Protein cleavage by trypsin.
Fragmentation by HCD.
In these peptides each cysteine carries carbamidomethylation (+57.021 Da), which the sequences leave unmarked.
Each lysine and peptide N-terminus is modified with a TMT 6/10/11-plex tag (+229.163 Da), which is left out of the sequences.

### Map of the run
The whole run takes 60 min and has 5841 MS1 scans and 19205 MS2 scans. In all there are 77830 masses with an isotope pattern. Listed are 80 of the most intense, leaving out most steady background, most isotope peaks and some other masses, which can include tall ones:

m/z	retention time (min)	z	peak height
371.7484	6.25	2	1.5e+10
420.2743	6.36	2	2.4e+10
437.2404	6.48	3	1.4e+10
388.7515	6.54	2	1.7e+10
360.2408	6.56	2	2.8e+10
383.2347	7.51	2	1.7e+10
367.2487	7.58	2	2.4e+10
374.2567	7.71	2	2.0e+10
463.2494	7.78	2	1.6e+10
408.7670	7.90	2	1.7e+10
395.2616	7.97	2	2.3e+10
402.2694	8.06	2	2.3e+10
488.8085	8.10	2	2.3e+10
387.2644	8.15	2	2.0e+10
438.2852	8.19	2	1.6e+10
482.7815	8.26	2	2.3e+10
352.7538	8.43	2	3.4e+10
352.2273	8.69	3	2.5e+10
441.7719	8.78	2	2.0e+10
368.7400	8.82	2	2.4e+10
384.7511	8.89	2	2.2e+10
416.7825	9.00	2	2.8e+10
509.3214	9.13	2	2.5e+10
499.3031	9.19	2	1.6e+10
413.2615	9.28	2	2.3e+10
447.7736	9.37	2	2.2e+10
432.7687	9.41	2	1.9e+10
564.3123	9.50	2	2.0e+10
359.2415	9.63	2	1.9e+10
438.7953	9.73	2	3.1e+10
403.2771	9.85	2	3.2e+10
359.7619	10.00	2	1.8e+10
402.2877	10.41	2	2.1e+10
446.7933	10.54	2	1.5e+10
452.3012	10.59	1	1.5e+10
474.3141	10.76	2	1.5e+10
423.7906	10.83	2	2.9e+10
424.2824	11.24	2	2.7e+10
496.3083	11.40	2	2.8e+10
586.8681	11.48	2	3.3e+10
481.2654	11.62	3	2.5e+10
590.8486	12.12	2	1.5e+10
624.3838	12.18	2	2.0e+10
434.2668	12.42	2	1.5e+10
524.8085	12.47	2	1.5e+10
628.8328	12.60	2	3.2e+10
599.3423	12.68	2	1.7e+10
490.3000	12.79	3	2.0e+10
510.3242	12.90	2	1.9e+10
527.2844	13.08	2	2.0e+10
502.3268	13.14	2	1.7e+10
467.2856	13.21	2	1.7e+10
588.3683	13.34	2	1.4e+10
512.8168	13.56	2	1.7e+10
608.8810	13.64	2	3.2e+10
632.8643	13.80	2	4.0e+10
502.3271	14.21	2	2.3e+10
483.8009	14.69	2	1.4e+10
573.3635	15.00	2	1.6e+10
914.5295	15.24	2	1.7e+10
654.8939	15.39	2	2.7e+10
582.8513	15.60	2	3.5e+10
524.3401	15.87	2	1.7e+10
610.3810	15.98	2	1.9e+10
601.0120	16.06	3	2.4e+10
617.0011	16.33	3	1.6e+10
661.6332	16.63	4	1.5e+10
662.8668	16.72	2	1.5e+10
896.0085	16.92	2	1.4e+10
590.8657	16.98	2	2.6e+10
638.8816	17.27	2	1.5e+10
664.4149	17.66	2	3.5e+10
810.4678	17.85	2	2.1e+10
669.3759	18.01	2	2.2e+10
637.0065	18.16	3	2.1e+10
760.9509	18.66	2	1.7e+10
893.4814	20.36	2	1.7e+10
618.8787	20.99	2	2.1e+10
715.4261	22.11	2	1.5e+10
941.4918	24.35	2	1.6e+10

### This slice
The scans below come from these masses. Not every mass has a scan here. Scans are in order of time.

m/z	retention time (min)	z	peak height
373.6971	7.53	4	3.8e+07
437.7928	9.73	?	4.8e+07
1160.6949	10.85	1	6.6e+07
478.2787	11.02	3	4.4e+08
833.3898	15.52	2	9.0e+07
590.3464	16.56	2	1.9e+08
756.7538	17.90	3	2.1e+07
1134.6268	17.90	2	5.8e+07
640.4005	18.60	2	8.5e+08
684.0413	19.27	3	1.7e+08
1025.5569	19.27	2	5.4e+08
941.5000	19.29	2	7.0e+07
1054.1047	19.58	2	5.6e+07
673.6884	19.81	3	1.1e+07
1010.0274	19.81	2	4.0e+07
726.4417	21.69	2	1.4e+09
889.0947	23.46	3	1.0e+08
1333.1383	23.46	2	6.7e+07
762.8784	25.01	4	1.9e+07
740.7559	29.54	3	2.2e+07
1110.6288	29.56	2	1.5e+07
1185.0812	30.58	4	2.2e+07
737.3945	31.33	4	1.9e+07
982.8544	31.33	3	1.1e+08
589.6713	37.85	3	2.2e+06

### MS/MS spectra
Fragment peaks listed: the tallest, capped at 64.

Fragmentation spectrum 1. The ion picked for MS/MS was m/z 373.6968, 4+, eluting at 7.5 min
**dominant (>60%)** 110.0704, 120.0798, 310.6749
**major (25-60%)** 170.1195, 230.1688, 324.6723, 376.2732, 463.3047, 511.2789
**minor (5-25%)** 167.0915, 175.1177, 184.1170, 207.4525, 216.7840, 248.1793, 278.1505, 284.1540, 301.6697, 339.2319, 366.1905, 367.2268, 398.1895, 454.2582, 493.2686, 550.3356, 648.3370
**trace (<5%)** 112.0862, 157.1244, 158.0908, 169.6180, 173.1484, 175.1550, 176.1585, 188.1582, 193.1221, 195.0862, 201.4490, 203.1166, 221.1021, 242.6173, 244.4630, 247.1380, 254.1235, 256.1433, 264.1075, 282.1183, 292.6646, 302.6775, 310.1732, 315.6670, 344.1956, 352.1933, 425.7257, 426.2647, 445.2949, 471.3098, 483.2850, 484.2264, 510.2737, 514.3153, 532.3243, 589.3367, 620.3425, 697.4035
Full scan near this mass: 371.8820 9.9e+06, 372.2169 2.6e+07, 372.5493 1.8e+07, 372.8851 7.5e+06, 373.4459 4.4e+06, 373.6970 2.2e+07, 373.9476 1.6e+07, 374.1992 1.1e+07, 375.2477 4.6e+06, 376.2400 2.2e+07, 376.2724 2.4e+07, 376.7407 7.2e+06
Candidate peptides:
1) HSGHM[Oxidation]FSSK | very strong, 99%
Ions assigned: 110.0704 is imm(H), 120.0798 is imm(F), 167.0915 is int GH-CO, 184.1170 is b1 2+, 195.0862 is int GH, 216.7840 is b4 3+, 230.1688 is cleaved tag, 247.1380 is b3-H2O 2+, 256.1433 is b3 2+, 264.1075 is int SGH-H2O, 282.1183 is int SGH, 315.6670 is b4-H2O 2+, 324.6723 is b4 2+, 339.2319 is a1, 367.2268 is b1, 376.2732 is y1, 398.1895 is b5 2+, 426.2647 is a2, 445.2949 is y2-H2O, 454.2582 is b2, 463.3047 is y2, 483.2850 is a3, 493.2686 is b3-H2O, 511.2789 is b3, 532.3243 is y3-H2O, 550.3356 is y3, 620.3425 is a4, 648.3370 is b4, 697.4035 is y4

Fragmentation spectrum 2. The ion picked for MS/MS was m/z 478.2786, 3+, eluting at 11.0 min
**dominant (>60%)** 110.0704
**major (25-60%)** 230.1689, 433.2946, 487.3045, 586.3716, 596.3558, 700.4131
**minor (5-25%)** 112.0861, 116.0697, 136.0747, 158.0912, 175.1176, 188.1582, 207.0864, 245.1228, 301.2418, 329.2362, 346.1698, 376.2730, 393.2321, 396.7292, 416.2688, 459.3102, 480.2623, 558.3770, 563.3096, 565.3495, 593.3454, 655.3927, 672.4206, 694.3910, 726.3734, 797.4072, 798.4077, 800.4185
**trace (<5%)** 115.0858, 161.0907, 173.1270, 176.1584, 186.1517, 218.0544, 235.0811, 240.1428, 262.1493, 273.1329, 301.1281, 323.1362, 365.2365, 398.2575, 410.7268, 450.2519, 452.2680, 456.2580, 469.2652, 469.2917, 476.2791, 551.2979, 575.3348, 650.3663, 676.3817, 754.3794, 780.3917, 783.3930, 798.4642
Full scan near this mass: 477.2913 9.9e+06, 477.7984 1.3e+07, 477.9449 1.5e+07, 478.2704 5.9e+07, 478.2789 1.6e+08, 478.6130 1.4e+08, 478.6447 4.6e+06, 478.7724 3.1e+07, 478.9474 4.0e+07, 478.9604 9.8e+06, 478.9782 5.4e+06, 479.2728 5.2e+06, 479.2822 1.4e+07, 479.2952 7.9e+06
Candidate peptides:
1) VSAVNHYGK | very strong, 99%
Ions assigned: 110.0704 is imm(H), 136.0747 is imm(Y), 230.1689 is cleaved tag, 273.1329 is int HY-CO, 301.1281 is int HY, 301.2418 is a1, 329.2362 is b1, 376.2730 is y1, 398.2575 is b2-H2O, 410.7268 is b6-NH3 2+, 416.2688 is b2, 433.2946 is y2, 459.3102 is a3, 469.2917 is b3-H2O, 487.3045 is b3, 558.3770 is a4, 586.3716 is b4, 596.3558 is y3, 672.4206 is a5, 700.4131 is b5

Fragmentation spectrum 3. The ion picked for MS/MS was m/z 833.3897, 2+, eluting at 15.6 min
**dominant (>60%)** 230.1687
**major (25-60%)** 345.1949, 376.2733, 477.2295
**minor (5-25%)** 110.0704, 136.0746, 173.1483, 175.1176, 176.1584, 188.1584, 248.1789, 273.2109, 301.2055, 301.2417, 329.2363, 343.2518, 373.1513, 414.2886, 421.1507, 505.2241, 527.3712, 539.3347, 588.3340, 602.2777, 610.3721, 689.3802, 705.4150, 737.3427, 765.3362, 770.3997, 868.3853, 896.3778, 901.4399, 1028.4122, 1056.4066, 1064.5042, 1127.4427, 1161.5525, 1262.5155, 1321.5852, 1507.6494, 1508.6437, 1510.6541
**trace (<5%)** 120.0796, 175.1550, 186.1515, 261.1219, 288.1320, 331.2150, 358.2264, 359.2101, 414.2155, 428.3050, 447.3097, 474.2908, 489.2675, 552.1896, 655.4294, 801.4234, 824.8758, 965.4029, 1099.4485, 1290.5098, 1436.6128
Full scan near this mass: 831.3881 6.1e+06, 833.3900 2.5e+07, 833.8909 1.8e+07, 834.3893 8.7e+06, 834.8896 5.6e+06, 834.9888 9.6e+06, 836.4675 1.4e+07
Candidate peptides:
1) DCPYMCAYK | very strong, 99%
Ions assigned: 136.0746 is imm(Y), 230.1687 is cleaved tag, 261.1219 is int PY, 345.1949 is b1, 376.2733 is y1, 421.1507 is int CPY, 477.2295 is a2, 505.2241 is b2, 539.3347 is y2, 552.1896 is int CPYM, 602.2777 is b3, 610.3721 is y3, 737.3427 is a4, 765.3362 is b4, 770.3997 is y4, 824.8758 is precursor-NH3 2+, 868.3853 is a5, 896.3778 is b5, 901.4399 is y5, 1028.4122 is a6, 1056.4066 is b6, 1064.5042 is y6, 1099.4485 is a7, 1127.4427 is b7, 1161.5525 is y7, 1262.5155 is a8, 1290.5098 is b8, 1321.5852 is y8

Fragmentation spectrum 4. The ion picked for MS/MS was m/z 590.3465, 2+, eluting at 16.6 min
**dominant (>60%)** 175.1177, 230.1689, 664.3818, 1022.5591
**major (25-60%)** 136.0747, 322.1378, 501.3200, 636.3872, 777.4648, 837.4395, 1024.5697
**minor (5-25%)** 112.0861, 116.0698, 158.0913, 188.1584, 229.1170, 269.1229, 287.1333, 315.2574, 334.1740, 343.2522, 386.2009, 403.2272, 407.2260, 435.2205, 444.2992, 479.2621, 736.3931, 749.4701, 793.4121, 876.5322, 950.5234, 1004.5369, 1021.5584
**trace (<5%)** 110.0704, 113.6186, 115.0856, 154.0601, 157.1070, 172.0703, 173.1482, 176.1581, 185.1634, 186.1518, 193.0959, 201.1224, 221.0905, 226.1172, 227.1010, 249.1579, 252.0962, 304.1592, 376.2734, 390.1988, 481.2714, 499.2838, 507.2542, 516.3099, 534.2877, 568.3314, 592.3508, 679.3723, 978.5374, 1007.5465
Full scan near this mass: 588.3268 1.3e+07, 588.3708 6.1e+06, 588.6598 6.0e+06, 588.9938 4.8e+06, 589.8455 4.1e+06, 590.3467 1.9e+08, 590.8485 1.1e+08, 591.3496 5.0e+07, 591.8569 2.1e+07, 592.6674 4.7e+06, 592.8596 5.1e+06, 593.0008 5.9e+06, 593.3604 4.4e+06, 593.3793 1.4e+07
Candidate peptides:
1) ITGYIVER | very strong, 99%
Ions assigned: 112.0861 is imm(R-NH3), 136.0747 is imm(Y), 157.1070 is y1-H2O, 158.0913 is y1-NH3, 175.1177 is y1, 193.0959 is int GY-CO, 201.1224 is int VE-CO, 221.0905 is int GY, 229.1170 is int VE, 230.1689 is cleaved tag, 287.1333 is y2-NH3, 304.1592 is y2, 315.2574 is a1, 322.1378 is int TGY, 334.1740 is int GYI, 343.2522 is b1, 386.2009 is y3-NH3, 403.2272 is y3, 435.2205 is int TGYI, 444.2992 is b2, 499.2838 is y4-NH3, 501.3200 is b3, 516.3099 is y4, 636.3872 is a4, 664.3818 is b4, 679.3723 is y5, 736.3931 is y6, 749.4701 is a5, 777.4648 is b5, 837.4395 is y7, 876.5322 is b6

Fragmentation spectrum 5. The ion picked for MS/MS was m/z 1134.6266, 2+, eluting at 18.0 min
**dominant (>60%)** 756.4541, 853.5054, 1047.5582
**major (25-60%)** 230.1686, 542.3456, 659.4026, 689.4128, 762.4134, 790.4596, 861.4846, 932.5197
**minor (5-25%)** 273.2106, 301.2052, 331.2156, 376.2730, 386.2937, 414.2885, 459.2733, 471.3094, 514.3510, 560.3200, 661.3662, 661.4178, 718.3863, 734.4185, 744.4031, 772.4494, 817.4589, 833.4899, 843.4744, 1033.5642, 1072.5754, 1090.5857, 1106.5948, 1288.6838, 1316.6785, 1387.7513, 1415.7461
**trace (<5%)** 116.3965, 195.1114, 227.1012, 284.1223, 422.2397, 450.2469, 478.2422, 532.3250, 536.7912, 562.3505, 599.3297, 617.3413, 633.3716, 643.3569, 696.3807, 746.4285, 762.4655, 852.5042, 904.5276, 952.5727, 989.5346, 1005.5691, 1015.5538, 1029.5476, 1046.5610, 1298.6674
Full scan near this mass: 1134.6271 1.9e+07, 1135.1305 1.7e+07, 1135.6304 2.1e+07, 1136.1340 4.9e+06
Candidate peptides:
1) TQTTTVATGPEVPPPWK | very strong, 99%
Ions assigned: 195.1114 is int PP, 227.1012 is int PE, 230.1686 is cleaved tag, 284.1223 is int GPE, 331.2156 is b1, 376.2730 is y1, 459.2733 is b2, 478.2422 is int PPPW, 532.3250 is a3, 560.3200 is b3, 562.3505 is y2, 633.3716 is a4, 643.3569 is b4-H2O, 659.4026 is y3, 661.3662 is b4, 734.4185 is a5, 744.4031 is b5-H2O, 756.4541 is y4, 762.4134 is b5, 833.4899 is a6, 843.4744 is b6-H2O, 853.5054 is y5, 861.4846 is b6, 904.5276 is a7, 932.5197 is b7, 952.5727 is y6, 1005.5691 is a8, 1015.5538 is b8-H2O, 1033.5642 is b8, 1072.5754 is b9-H2O, 1090.5857 is b9, 1288.6838 is a11, 1298.6674 is b11-H2O, 1316.6785 is b11, 1387.7513 is a12, 1415.7461 is b12

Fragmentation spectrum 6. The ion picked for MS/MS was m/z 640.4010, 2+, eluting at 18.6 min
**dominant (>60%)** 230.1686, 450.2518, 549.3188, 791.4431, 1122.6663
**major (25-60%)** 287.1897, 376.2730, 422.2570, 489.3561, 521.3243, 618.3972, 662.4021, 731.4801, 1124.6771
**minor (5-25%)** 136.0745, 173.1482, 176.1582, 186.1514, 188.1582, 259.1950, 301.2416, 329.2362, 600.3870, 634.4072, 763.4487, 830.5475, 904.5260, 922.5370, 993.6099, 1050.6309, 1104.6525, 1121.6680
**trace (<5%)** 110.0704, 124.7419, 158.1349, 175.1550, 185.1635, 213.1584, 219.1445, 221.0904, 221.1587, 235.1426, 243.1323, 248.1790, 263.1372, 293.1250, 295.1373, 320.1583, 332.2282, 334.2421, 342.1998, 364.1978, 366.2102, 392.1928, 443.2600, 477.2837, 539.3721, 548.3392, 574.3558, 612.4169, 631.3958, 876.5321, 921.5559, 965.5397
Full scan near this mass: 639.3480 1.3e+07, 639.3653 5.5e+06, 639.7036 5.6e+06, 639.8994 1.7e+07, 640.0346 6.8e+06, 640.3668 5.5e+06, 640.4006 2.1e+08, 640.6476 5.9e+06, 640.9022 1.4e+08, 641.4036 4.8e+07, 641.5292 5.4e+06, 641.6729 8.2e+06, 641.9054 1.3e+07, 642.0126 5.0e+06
Candidate peptides:
1) GYVIELK | very strong, 99%
Ions assigned: 136.0745 is imm(Y), 185.1635 is int VI-CO, 213.1584 is int VI, 230.1686 is cleaved tag, 235.1426 is int YV-CO, 243.1323 is int IE, 259.1950 is a1, 263.1372 is int YV, 287.1897 is b1, 342.1998 is int VIE, 376.2730 is y1, 422.2570 is a2, 450.2518 is b2, 489.3561 is y2, 521.3243 is a3, 549.3188 is b3, 600.3870 is y3-H2O, 618.3972 is y3, 631.3958 is precursor-H2O 2+, 634.4072 is a4, 662.4021 is b4, 731.4801 is y4, 763.4487 is a5, 791.4431 is b5, 830.5475 is y5, 876.5321 is a6, 904.5260 is b6, 993.6099 is y6

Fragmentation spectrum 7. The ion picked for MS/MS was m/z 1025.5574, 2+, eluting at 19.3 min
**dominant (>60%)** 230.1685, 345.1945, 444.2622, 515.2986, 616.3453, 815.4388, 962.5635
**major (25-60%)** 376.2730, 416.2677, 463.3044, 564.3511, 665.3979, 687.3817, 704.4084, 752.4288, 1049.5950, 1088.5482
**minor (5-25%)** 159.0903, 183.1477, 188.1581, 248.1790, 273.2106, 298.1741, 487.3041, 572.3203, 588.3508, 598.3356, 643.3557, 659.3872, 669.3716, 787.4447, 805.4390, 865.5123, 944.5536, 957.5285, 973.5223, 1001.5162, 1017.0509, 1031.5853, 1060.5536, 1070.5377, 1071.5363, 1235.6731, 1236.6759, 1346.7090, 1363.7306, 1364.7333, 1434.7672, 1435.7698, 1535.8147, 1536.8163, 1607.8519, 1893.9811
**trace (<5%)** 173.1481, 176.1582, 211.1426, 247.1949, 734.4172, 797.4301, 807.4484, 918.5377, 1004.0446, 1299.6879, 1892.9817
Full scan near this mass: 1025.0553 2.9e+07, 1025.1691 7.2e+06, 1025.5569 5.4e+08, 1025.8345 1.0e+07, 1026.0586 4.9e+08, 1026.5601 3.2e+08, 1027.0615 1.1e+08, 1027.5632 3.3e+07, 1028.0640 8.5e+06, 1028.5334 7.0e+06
Candidate peptides:
1) DVATAQWSPLSTTSK | very strong, 99%
Ions assigned: 159.0903 is imm(W), 183.1477 is int PL-CO, 211.1426 is int PL, 230.1685 is cleaved tag, 298.1741 is int SPL, 345.1945 is b1, 376.2730 is y1, 416.2677 is a2, 444.2622 is b2, 463.3044 is y2, 487.3041 is a3, 515.2986 is b3, 564.3511 is y3, 588.3508 is a4, 598.3356 is b4-H2O, 616.3453 is b4, 659.3872 is a5, 665.3979 is y4, 669.3716 is b5-H2O, 687.3817 is b5, 734.4172 is y5-H2O, 752.4288 is y5, 787.4447 is a6, 797.4301 is b6-H2O, 815.4388 is b6, 865.5123 is y6, 944.5536 is y7-H2O, 962.5635 is y7, 973.5223 is a7, 1001.5162 is b7, 1017.0509 is precursor-NH3 2+, 1031.5853 is y8-H2O, 1049.5950 is y8, 1060.5536 is a8, 1070.5377 is b8-H2O, 1071.5363 is b8-H2O iso1, 1088.5482 is b8, 1235.6731 is y9, 1236.6759 is y9 iso1, 1346.7090 is y10-NH3, 1363.7306 is y10, 1364.7333 is y10 iso1, 1434.7672 is y11, 1435.7698 is y11 iso1, 1535.8147 is y12, 1536.8163 is y12 iso1

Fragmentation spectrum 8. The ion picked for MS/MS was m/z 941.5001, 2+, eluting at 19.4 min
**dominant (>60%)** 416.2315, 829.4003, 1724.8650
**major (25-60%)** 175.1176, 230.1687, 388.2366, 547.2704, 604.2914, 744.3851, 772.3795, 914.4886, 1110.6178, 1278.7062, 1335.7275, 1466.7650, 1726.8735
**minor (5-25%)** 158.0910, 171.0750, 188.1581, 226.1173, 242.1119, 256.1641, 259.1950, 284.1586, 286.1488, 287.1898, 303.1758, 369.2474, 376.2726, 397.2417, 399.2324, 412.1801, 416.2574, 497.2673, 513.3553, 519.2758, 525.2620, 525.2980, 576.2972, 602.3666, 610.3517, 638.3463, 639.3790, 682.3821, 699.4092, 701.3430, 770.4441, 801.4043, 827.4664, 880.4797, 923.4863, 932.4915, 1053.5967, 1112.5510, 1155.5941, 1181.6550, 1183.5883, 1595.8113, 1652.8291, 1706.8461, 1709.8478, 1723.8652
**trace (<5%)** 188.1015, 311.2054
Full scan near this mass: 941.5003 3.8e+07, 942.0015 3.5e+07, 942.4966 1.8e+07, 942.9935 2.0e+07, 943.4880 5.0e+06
Candidate peptides:
1) GEMGPAGIP[Oxidation]GAP[Oxidation]GLLGAR | very weak, 35%
2) GEMGPAGIP[Oxidation]GAP[Oxidation]GLIGAR | very weak, 35%
3) none of these | very weak, 30%
Ions assigned (first sequence): 158.0910 is y1-NH3, 171.0750 is int P[Oxidation]G, 175.1176 is y1, 226.1173 is int GPA, 230.1687 is cleaved tag, 242.1119 is int P[Oxidation]GA, 259.1950 is a1, 284.1586 is int GIP[Oxidation], 286.1488 is y3-NH3, 287.1898 is b1, 303.1758 is y3, 388.2366 is a2, 397.2417 is int P[Oxidation]GLL, 399.2324 is y4-NH3, 412.1801 is int P[Oxidation]GAP[Oxidation]G, 416.2315 is b2, 416.2574 is y4, 519.2758 is a3, 525.2620 is int P[Oxidation]GAP[Oxidation]GL, 525.2980 is int P[Oxidation]GLLGA, 547.2704 is b3, 576.2972 is a4, 604.2914 is b4, 682.3821 is y7-NH3, 699.4092 is y7, 701.3430 is b5, 744.3851 is a6, 770.4441 is y8, 772.3795 is b6, 801.4043 is a7, 827.4664 is y9, 829.4003 is b7, 923.4863 is y10-NH3, 932.4915 is precursor-H2O 2+, 1053.5967 is y11, 1110.6178 is y12, 1112.5510 is b10, 1155.5941 is a11, 1181.6550 is y13, 1183.5883 is b11, 1278.7062 is y14, 1335.7275 is y15, 1595.8113 is y17

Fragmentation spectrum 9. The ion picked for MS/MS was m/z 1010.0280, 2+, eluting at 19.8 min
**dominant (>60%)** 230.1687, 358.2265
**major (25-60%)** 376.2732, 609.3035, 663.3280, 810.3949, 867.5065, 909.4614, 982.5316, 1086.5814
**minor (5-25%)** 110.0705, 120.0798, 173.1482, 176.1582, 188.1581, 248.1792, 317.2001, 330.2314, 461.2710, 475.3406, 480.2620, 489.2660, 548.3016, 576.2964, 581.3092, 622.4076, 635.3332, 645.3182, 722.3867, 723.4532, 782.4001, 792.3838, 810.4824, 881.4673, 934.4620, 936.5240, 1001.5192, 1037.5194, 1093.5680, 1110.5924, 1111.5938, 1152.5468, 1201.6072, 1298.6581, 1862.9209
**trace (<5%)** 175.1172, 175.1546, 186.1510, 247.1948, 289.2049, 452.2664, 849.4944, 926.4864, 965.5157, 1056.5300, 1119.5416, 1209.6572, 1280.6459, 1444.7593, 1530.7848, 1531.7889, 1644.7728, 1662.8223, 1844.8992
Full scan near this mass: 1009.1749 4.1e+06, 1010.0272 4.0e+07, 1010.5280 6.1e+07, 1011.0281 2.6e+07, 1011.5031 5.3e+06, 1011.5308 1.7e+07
Candidate peptides:
1) QMSSFVQN[Deamidated]GSTFVK | very strong, 99%
Ions assigned: 120.0798 is imm(F), 230.1687 is cleaved tag, 330.2314 is a1, 358.2265 is b1, 376.2732 is y1, 461.2710 is a2, 475.3406 is y2, 489.2660 is b2, 548.3016 is a3, 576.2964 is b3, 622.4076 is y3, 635.3332 is a4, 645.3182 is b4-H2O, 663.3280 is b4, 722.3867 is y11 2+, 723.4532 is y4, 782.4001 is a5, 792.3838 is b5-H2O, 810.3949 is b5, 810.4824 is y5, 849.4944 is y6-H2O, 867.5065 is y6, 881.4673 is a6, 909.4614 is b6, 982.5316 is y7, 1001.5192 is precursor-NH3 2+, 1037.5194 is b7, 1093.5680 is y8-NH3, 1110.5924 is y8, 1111.5938 is y8 iso1, 1152.5468 is b8, 1209.6572 is y9, 1530.7848 is y12, 1531.7889 is y12 iso1

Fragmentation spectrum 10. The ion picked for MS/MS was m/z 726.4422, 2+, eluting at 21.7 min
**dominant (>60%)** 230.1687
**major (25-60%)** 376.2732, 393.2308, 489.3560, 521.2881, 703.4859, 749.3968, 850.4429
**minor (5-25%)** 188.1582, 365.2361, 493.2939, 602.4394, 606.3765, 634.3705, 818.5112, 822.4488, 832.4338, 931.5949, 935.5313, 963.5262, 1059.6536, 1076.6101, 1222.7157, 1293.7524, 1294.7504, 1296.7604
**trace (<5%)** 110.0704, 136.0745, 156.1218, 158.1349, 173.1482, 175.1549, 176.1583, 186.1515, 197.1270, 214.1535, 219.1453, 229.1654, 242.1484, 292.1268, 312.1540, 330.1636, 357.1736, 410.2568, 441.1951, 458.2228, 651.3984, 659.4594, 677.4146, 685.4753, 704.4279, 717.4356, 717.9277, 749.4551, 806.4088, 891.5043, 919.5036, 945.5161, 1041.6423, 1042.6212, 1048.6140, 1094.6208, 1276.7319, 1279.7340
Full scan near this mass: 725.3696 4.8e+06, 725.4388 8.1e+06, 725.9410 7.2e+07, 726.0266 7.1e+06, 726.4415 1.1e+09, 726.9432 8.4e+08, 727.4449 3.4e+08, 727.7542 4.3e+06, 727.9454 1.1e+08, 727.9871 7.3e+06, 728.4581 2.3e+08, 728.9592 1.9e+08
Candidate peptides:
1) YQLDTLLK | very strong, 99%
Ions assigned: 136.0745 is imm(Y), 214.1535 is int QL-CO, 230.1687 is cleaved tag, 242.1484 is int QL, 312.1540 is int LDT-H2O, 330.1636 is int LDT, 357.1736 is int QLD, 365.2361 is a1, 376.2732 is y1, 393.2308 is b1, 458.2228 is int QLDT, 489.3560 is y2, 493.2939 is a2, 521.2881 is b2, 602.4394 is y3, 606.3765 is a3, 634.3705 is b3, 685.4753 is y4-H2O, 703.4859 is y4, 717.4356 is precursor-H2O 2+, 717.9277 is precursor-NH3 2+, 749.3968 is b4, 818.5112 is y5, 822.4488 is a5, 832.4338 is b5-H2O, 850.4429 is b5, 931.5949 is y6, 935.5313 is a6, 945.5161 is b6-H2O, 963.5262 is b6, 1041.6423 is y7-H2O, 1042.6212 is y7-NH3, 1048.6140 is a7, 1059.6536 is y7, 1076.6101 is b7

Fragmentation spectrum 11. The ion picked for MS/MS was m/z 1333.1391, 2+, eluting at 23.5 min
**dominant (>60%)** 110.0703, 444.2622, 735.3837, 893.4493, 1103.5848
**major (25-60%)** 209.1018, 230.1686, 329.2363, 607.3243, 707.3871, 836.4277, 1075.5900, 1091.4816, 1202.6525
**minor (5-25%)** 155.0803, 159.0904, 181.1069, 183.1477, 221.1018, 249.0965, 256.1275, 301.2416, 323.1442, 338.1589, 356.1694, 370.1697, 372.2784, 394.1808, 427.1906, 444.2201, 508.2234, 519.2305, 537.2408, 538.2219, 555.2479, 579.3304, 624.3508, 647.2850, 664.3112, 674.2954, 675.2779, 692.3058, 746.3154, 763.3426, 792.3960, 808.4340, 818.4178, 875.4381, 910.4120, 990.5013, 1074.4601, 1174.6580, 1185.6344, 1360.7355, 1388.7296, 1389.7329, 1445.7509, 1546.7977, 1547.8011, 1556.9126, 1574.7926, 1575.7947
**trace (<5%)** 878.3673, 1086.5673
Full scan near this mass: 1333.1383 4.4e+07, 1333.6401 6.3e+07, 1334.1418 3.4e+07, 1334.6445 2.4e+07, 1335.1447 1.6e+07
Candidate peptides:
1) VDYQTGPIVWGEPGTNGQHAFY | very strong, 99%
Ions assigned: 110.0703 is imm(H), 155.0803 is int GP, 159.0904 is imm(W), 181.1069 is int HA-CO, 209.1018 is int HA, 230.1686 is cleaved tag, 256.1275 is int TGP, 301.2416 is a1, 323.1442 is int GQH, 329.2363 is b1, 356.1694 is int HAF, 370.1697 is int PGTN, 394.1808 is int GQHA, 427.1906 is int PGTNG, 444.2622 is b2, 519.2305 is y4-H2O, 537.2408 is y4, 555.2479 is int PGTNGQ, 579.3304 is a3, 607.3243 is b3, 707.3871 is a4, 735.3837 is b4, 808.4340 is a5, 818.4178 is b5-H2O, 836.4277 is b5, 875.4381 is b6-H2O, 893.4493 is b6, 990.5013 is b7, 1074.4601 is y10-NH3, 1075.5900 is a8, 1086.5673 is b8-NH3, 1091.4816 is y10, 1103.5848 is b8, 1174.6580 is a9, 1185.6344 is b9-NH3, 1202.6525 is b9, 1360.7355 is a10, 1388.7296 is b10, 1389.7329 is b10 iso1, 1445.7509 is b11, 1546.7977 is a12, 1547.8011 is a12 iso1, 1574.7926 is b12, 1575.7947 is b12 iso1

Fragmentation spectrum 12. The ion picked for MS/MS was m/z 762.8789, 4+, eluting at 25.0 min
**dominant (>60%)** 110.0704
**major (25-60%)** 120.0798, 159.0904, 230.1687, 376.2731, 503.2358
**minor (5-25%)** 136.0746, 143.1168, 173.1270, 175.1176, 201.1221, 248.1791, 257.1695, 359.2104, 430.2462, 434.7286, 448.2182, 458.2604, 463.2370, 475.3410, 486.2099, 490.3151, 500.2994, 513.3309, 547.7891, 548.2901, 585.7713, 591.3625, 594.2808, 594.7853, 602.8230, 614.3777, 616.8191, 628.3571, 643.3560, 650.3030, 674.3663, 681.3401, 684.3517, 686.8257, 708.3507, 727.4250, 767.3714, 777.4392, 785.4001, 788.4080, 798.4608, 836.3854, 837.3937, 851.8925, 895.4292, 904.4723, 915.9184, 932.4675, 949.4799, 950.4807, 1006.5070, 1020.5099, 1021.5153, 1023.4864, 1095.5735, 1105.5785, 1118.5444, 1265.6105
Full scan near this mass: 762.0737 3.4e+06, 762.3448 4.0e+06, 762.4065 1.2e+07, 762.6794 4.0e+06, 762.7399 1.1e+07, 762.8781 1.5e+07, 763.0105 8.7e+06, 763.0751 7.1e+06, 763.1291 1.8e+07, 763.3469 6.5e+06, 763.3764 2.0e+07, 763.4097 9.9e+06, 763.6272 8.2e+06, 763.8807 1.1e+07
Candidate peptides:
1) PMPETFWFHDGQQIVNDYTHK | very strong, 98%
Ions assigned: 110.0704 is imm(H), 120.0798 is imm(F), 136.0746 is imm(Y), 159.0904 is imm(W), 230.1687 is cleaved tag, 257.1695 is y2 2+, 376.2731 is y1, 458.2604 is b2, 513.3309 is y2, 614.3777 is y3, 684.3517 is b4, 777.4392 is y4, 785.4001 is b5, 851.8925 is b12 2+, 904.4723 is a6, 915.9184 is b13 2+, 932.4675 is b6, 1006.5070 is y6, 1105.5785 is y7, 1118.5444 is b7, 1265.6105 is b8

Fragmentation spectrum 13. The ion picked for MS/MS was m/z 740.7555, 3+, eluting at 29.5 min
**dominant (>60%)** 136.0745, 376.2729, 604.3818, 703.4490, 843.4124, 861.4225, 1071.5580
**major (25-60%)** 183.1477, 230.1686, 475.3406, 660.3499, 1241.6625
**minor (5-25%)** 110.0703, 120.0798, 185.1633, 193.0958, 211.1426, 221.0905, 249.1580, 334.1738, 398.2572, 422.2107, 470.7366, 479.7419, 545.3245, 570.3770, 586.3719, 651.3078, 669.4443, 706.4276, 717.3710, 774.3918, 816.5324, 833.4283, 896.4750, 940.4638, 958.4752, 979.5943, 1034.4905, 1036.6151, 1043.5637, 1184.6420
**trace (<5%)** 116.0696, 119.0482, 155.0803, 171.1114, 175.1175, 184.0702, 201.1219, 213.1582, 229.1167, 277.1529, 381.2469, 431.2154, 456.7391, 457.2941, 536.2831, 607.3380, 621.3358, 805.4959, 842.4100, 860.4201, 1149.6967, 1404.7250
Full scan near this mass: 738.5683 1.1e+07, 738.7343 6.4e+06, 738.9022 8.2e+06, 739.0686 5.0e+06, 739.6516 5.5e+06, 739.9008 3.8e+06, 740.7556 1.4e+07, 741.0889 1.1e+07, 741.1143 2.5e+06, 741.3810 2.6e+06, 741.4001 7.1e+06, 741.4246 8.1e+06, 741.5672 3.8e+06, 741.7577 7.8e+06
Candidate peptides:
1) PAFDGGSPIIGYLVEVK | very strong, 99%
Ions assigned: 120.0798 is imm(F), 136.0745 is imm(Y), 171.1114 is int IG, 183.1477 is int PI-CO, 185.1633 is int LV-CO, 193.0958 is int GY-CO, 201.1219 is int VE-CO, 211.1426 is int PI, 213.1582 is int LV, 221.0905 is int GY, 229.1167 is int VE, 230.1686 is cleaved tag, 249.1580 is int YL-CO, 277.1529 is int YL, 334.1738 is int IGY, 376.2729 is y1, 381.2469 is int PIIG, 398.2572 is b2, 475.3406 is y2, 545.3245 is b3, 586.3719 is y3-H2O, 604.3818 is y3, 660.3499 is b4, 703.4490 is y4, 717.3710 is b5, 774.3918 is b6, 816.5324 is y5, 833.4283 is a7, 843.4124 is b7-H2O, 861.4225 is b7, 940.4638 is b8-H2O, 958.4752 is b8, 979.5943 is y6, 1036.6151 is y7, 1043.5637 is a9, 1071.5580 is b9, 1149.6967 is y8, 1184.6420 is b10, 1241.6625 is b11, 1404.7250 is b12

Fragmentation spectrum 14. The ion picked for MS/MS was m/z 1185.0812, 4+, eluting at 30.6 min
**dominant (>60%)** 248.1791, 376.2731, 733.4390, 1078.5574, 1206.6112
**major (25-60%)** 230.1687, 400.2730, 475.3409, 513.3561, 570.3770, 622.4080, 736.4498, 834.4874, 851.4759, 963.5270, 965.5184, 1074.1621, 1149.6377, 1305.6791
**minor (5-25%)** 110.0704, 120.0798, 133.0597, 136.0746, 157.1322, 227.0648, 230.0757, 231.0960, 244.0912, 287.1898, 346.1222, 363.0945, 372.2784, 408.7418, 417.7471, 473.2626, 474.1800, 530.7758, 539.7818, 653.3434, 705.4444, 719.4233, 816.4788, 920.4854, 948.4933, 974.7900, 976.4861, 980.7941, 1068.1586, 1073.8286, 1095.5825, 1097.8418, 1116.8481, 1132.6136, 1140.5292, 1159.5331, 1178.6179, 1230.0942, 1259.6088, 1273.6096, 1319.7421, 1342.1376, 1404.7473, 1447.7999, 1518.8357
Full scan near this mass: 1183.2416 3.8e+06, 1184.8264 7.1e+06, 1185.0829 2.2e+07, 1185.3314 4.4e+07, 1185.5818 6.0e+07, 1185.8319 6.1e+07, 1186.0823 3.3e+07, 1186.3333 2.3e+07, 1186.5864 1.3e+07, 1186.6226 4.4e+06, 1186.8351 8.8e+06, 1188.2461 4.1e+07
Candidate peptides: no peptide assigned

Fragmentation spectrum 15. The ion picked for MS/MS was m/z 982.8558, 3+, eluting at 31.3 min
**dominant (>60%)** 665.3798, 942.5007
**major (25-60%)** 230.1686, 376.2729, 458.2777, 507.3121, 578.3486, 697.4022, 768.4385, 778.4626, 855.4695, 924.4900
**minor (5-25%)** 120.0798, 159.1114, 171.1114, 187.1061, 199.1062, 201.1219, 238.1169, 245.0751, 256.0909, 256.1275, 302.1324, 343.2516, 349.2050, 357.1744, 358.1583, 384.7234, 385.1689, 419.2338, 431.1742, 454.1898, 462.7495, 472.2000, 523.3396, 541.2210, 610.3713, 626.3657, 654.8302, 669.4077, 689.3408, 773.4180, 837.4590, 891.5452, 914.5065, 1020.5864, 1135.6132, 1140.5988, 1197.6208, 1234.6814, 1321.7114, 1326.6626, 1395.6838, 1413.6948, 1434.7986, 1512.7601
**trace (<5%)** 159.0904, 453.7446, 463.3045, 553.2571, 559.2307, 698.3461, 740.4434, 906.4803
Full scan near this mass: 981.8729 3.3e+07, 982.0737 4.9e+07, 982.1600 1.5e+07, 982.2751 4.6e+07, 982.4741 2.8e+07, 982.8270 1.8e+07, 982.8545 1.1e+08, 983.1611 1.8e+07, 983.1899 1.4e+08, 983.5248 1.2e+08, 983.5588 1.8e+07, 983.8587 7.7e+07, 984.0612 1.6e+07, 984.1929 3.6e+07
Candidate peptides:
1) LDPAAASSPTGESVISVDELISAMK | very strong, 99%
Ions assigned: 159.1114 is int SV-CO, 171.1114 is int PT-CO, 187.1061 is int SV, 199.1062 is int PT, 201.1219 is int IS, 230.1686 is cleaved tag, 238.1169 is int PTG-H2O, 245.0751 is int DE, 256.1275 is int PTG, 302.1324 is int SVD, 343.2516 is b1, 358.1583 is int DEL, 376.2729 is y1, 385.1689 is int PTGE, 431.1742 is int SVDE, 458.2777 is b2, 472.2000 is int PTGES, 507.3121 is y2, 578.3486 is y3, 626.3657 is b4, 665.3798 is y4, 669.4077 is a5, 697.4022 is b5, 740.4434 is a6, 768.4385 is b6, 778.4626 is y5, 837.4590 is b7-H2O, 855.4695 is b7, 891.5452 is y6, 914.5065 is a8, 924.4900 is b8-H2O, 942.5007 is b8, 1020.5864 is y7, 1135.6132 is y8, 1140.5988 is b10, 1197.6208 is b11, 1234.6814 is y9, 1321.7114 is y10, 1326.6626 is b12, 1395.6838 is b13-H2O, 1413.6948 is b13, 1434.7986 is y11, 1512.7601 is b14

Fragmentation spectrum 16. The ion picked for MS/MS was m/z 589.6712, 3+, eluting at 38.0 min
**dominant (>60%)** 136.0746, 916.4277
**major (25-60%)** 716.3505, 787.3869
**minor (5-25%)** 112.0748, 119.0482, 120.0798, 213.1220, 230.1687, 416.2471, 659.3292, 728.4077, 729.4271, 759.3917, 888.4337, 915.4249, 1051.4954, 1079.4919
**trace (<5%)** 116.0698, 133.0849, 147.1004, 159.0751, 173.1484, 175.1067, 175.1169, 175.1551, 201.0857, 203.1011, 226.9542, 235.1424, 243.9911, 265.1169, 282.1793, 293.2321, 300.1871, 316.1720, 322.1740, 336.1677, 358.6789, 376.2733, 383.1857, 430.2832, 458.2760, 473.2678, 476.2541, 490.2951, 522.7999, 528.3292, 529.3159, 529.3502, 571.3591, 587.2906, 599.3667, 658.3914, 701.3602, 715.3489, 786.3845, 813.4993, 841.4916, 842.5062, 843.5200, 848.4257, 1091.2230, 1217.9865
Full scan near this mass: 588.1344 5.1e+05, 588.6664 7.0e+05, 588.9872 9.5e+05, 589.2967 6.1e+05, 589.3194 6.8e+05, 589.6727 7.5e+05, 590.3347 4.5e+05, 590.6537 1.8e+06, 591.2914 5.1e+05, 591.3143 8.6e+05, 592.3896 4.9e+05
Candidate peptides:
1) ANLAELVSELVSVPP | strong, 90%
Ions assigned: 116.0698 is y1, 213.1220 is y2, 230.1687 is cleaved tag, 528.3292 is b3, 599.3667 is b4, 728.4077 is b5, 813.4993 is a6, 841.4916 is b6

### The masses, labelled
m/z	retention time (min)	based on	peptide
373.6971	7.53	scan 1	HSGHM[Oxidation]FSSK
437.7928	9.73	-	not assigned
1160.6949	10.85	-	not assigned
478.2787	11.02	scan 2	VSAVNHYGK
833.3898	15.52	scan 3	DCPYMCAYK
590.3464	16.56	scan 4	ITGYIVER
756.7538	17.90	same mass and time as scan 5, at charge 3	TQTTTVATGPEVPPPWK
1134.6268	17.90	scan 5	TQTTTVATGPEVPPPWK
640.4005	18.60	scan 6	GYVIELK
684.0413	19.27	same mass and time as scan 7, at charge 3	DVATAQWSPLSTTSK
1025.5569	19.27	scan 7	DVATAQWSPLSTTSK
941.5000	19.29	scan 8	GEMGPAGIP[Oxidation]GAP[Oxidation]GLLGAR (only a guess)
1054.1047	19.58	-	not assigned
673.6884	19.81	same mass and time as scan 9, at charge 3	QMSSFVQN[Deamidated]GSTFVK
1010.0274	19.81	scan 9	QMSSFVQN[Deamidated]GSTFVK
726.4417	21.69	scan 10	YQLDTLLK
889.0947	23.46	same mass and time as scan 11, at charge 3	VDYQTGPIVWGEPGTNGQHAFY
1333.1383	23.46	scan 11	VDYQTGPIVWGEPGTNGQHAFY
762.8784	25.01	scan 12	PMPETFWFHDGQQIVNDYTHK
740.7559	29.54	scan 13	PAFDGGSPIIGYLVEVK
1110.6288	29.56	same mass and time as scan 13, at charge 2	PAFDGGSPIIGYLVEVK
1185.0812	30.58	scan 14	not assigned
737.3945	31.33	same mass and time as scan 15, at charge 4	LDPAAASSPTGESVISVDELISAMK
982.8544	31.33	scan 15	LDPAAASSPTGESVISVDELISAMK
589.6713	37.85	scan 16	ANLAELVSELVSVPP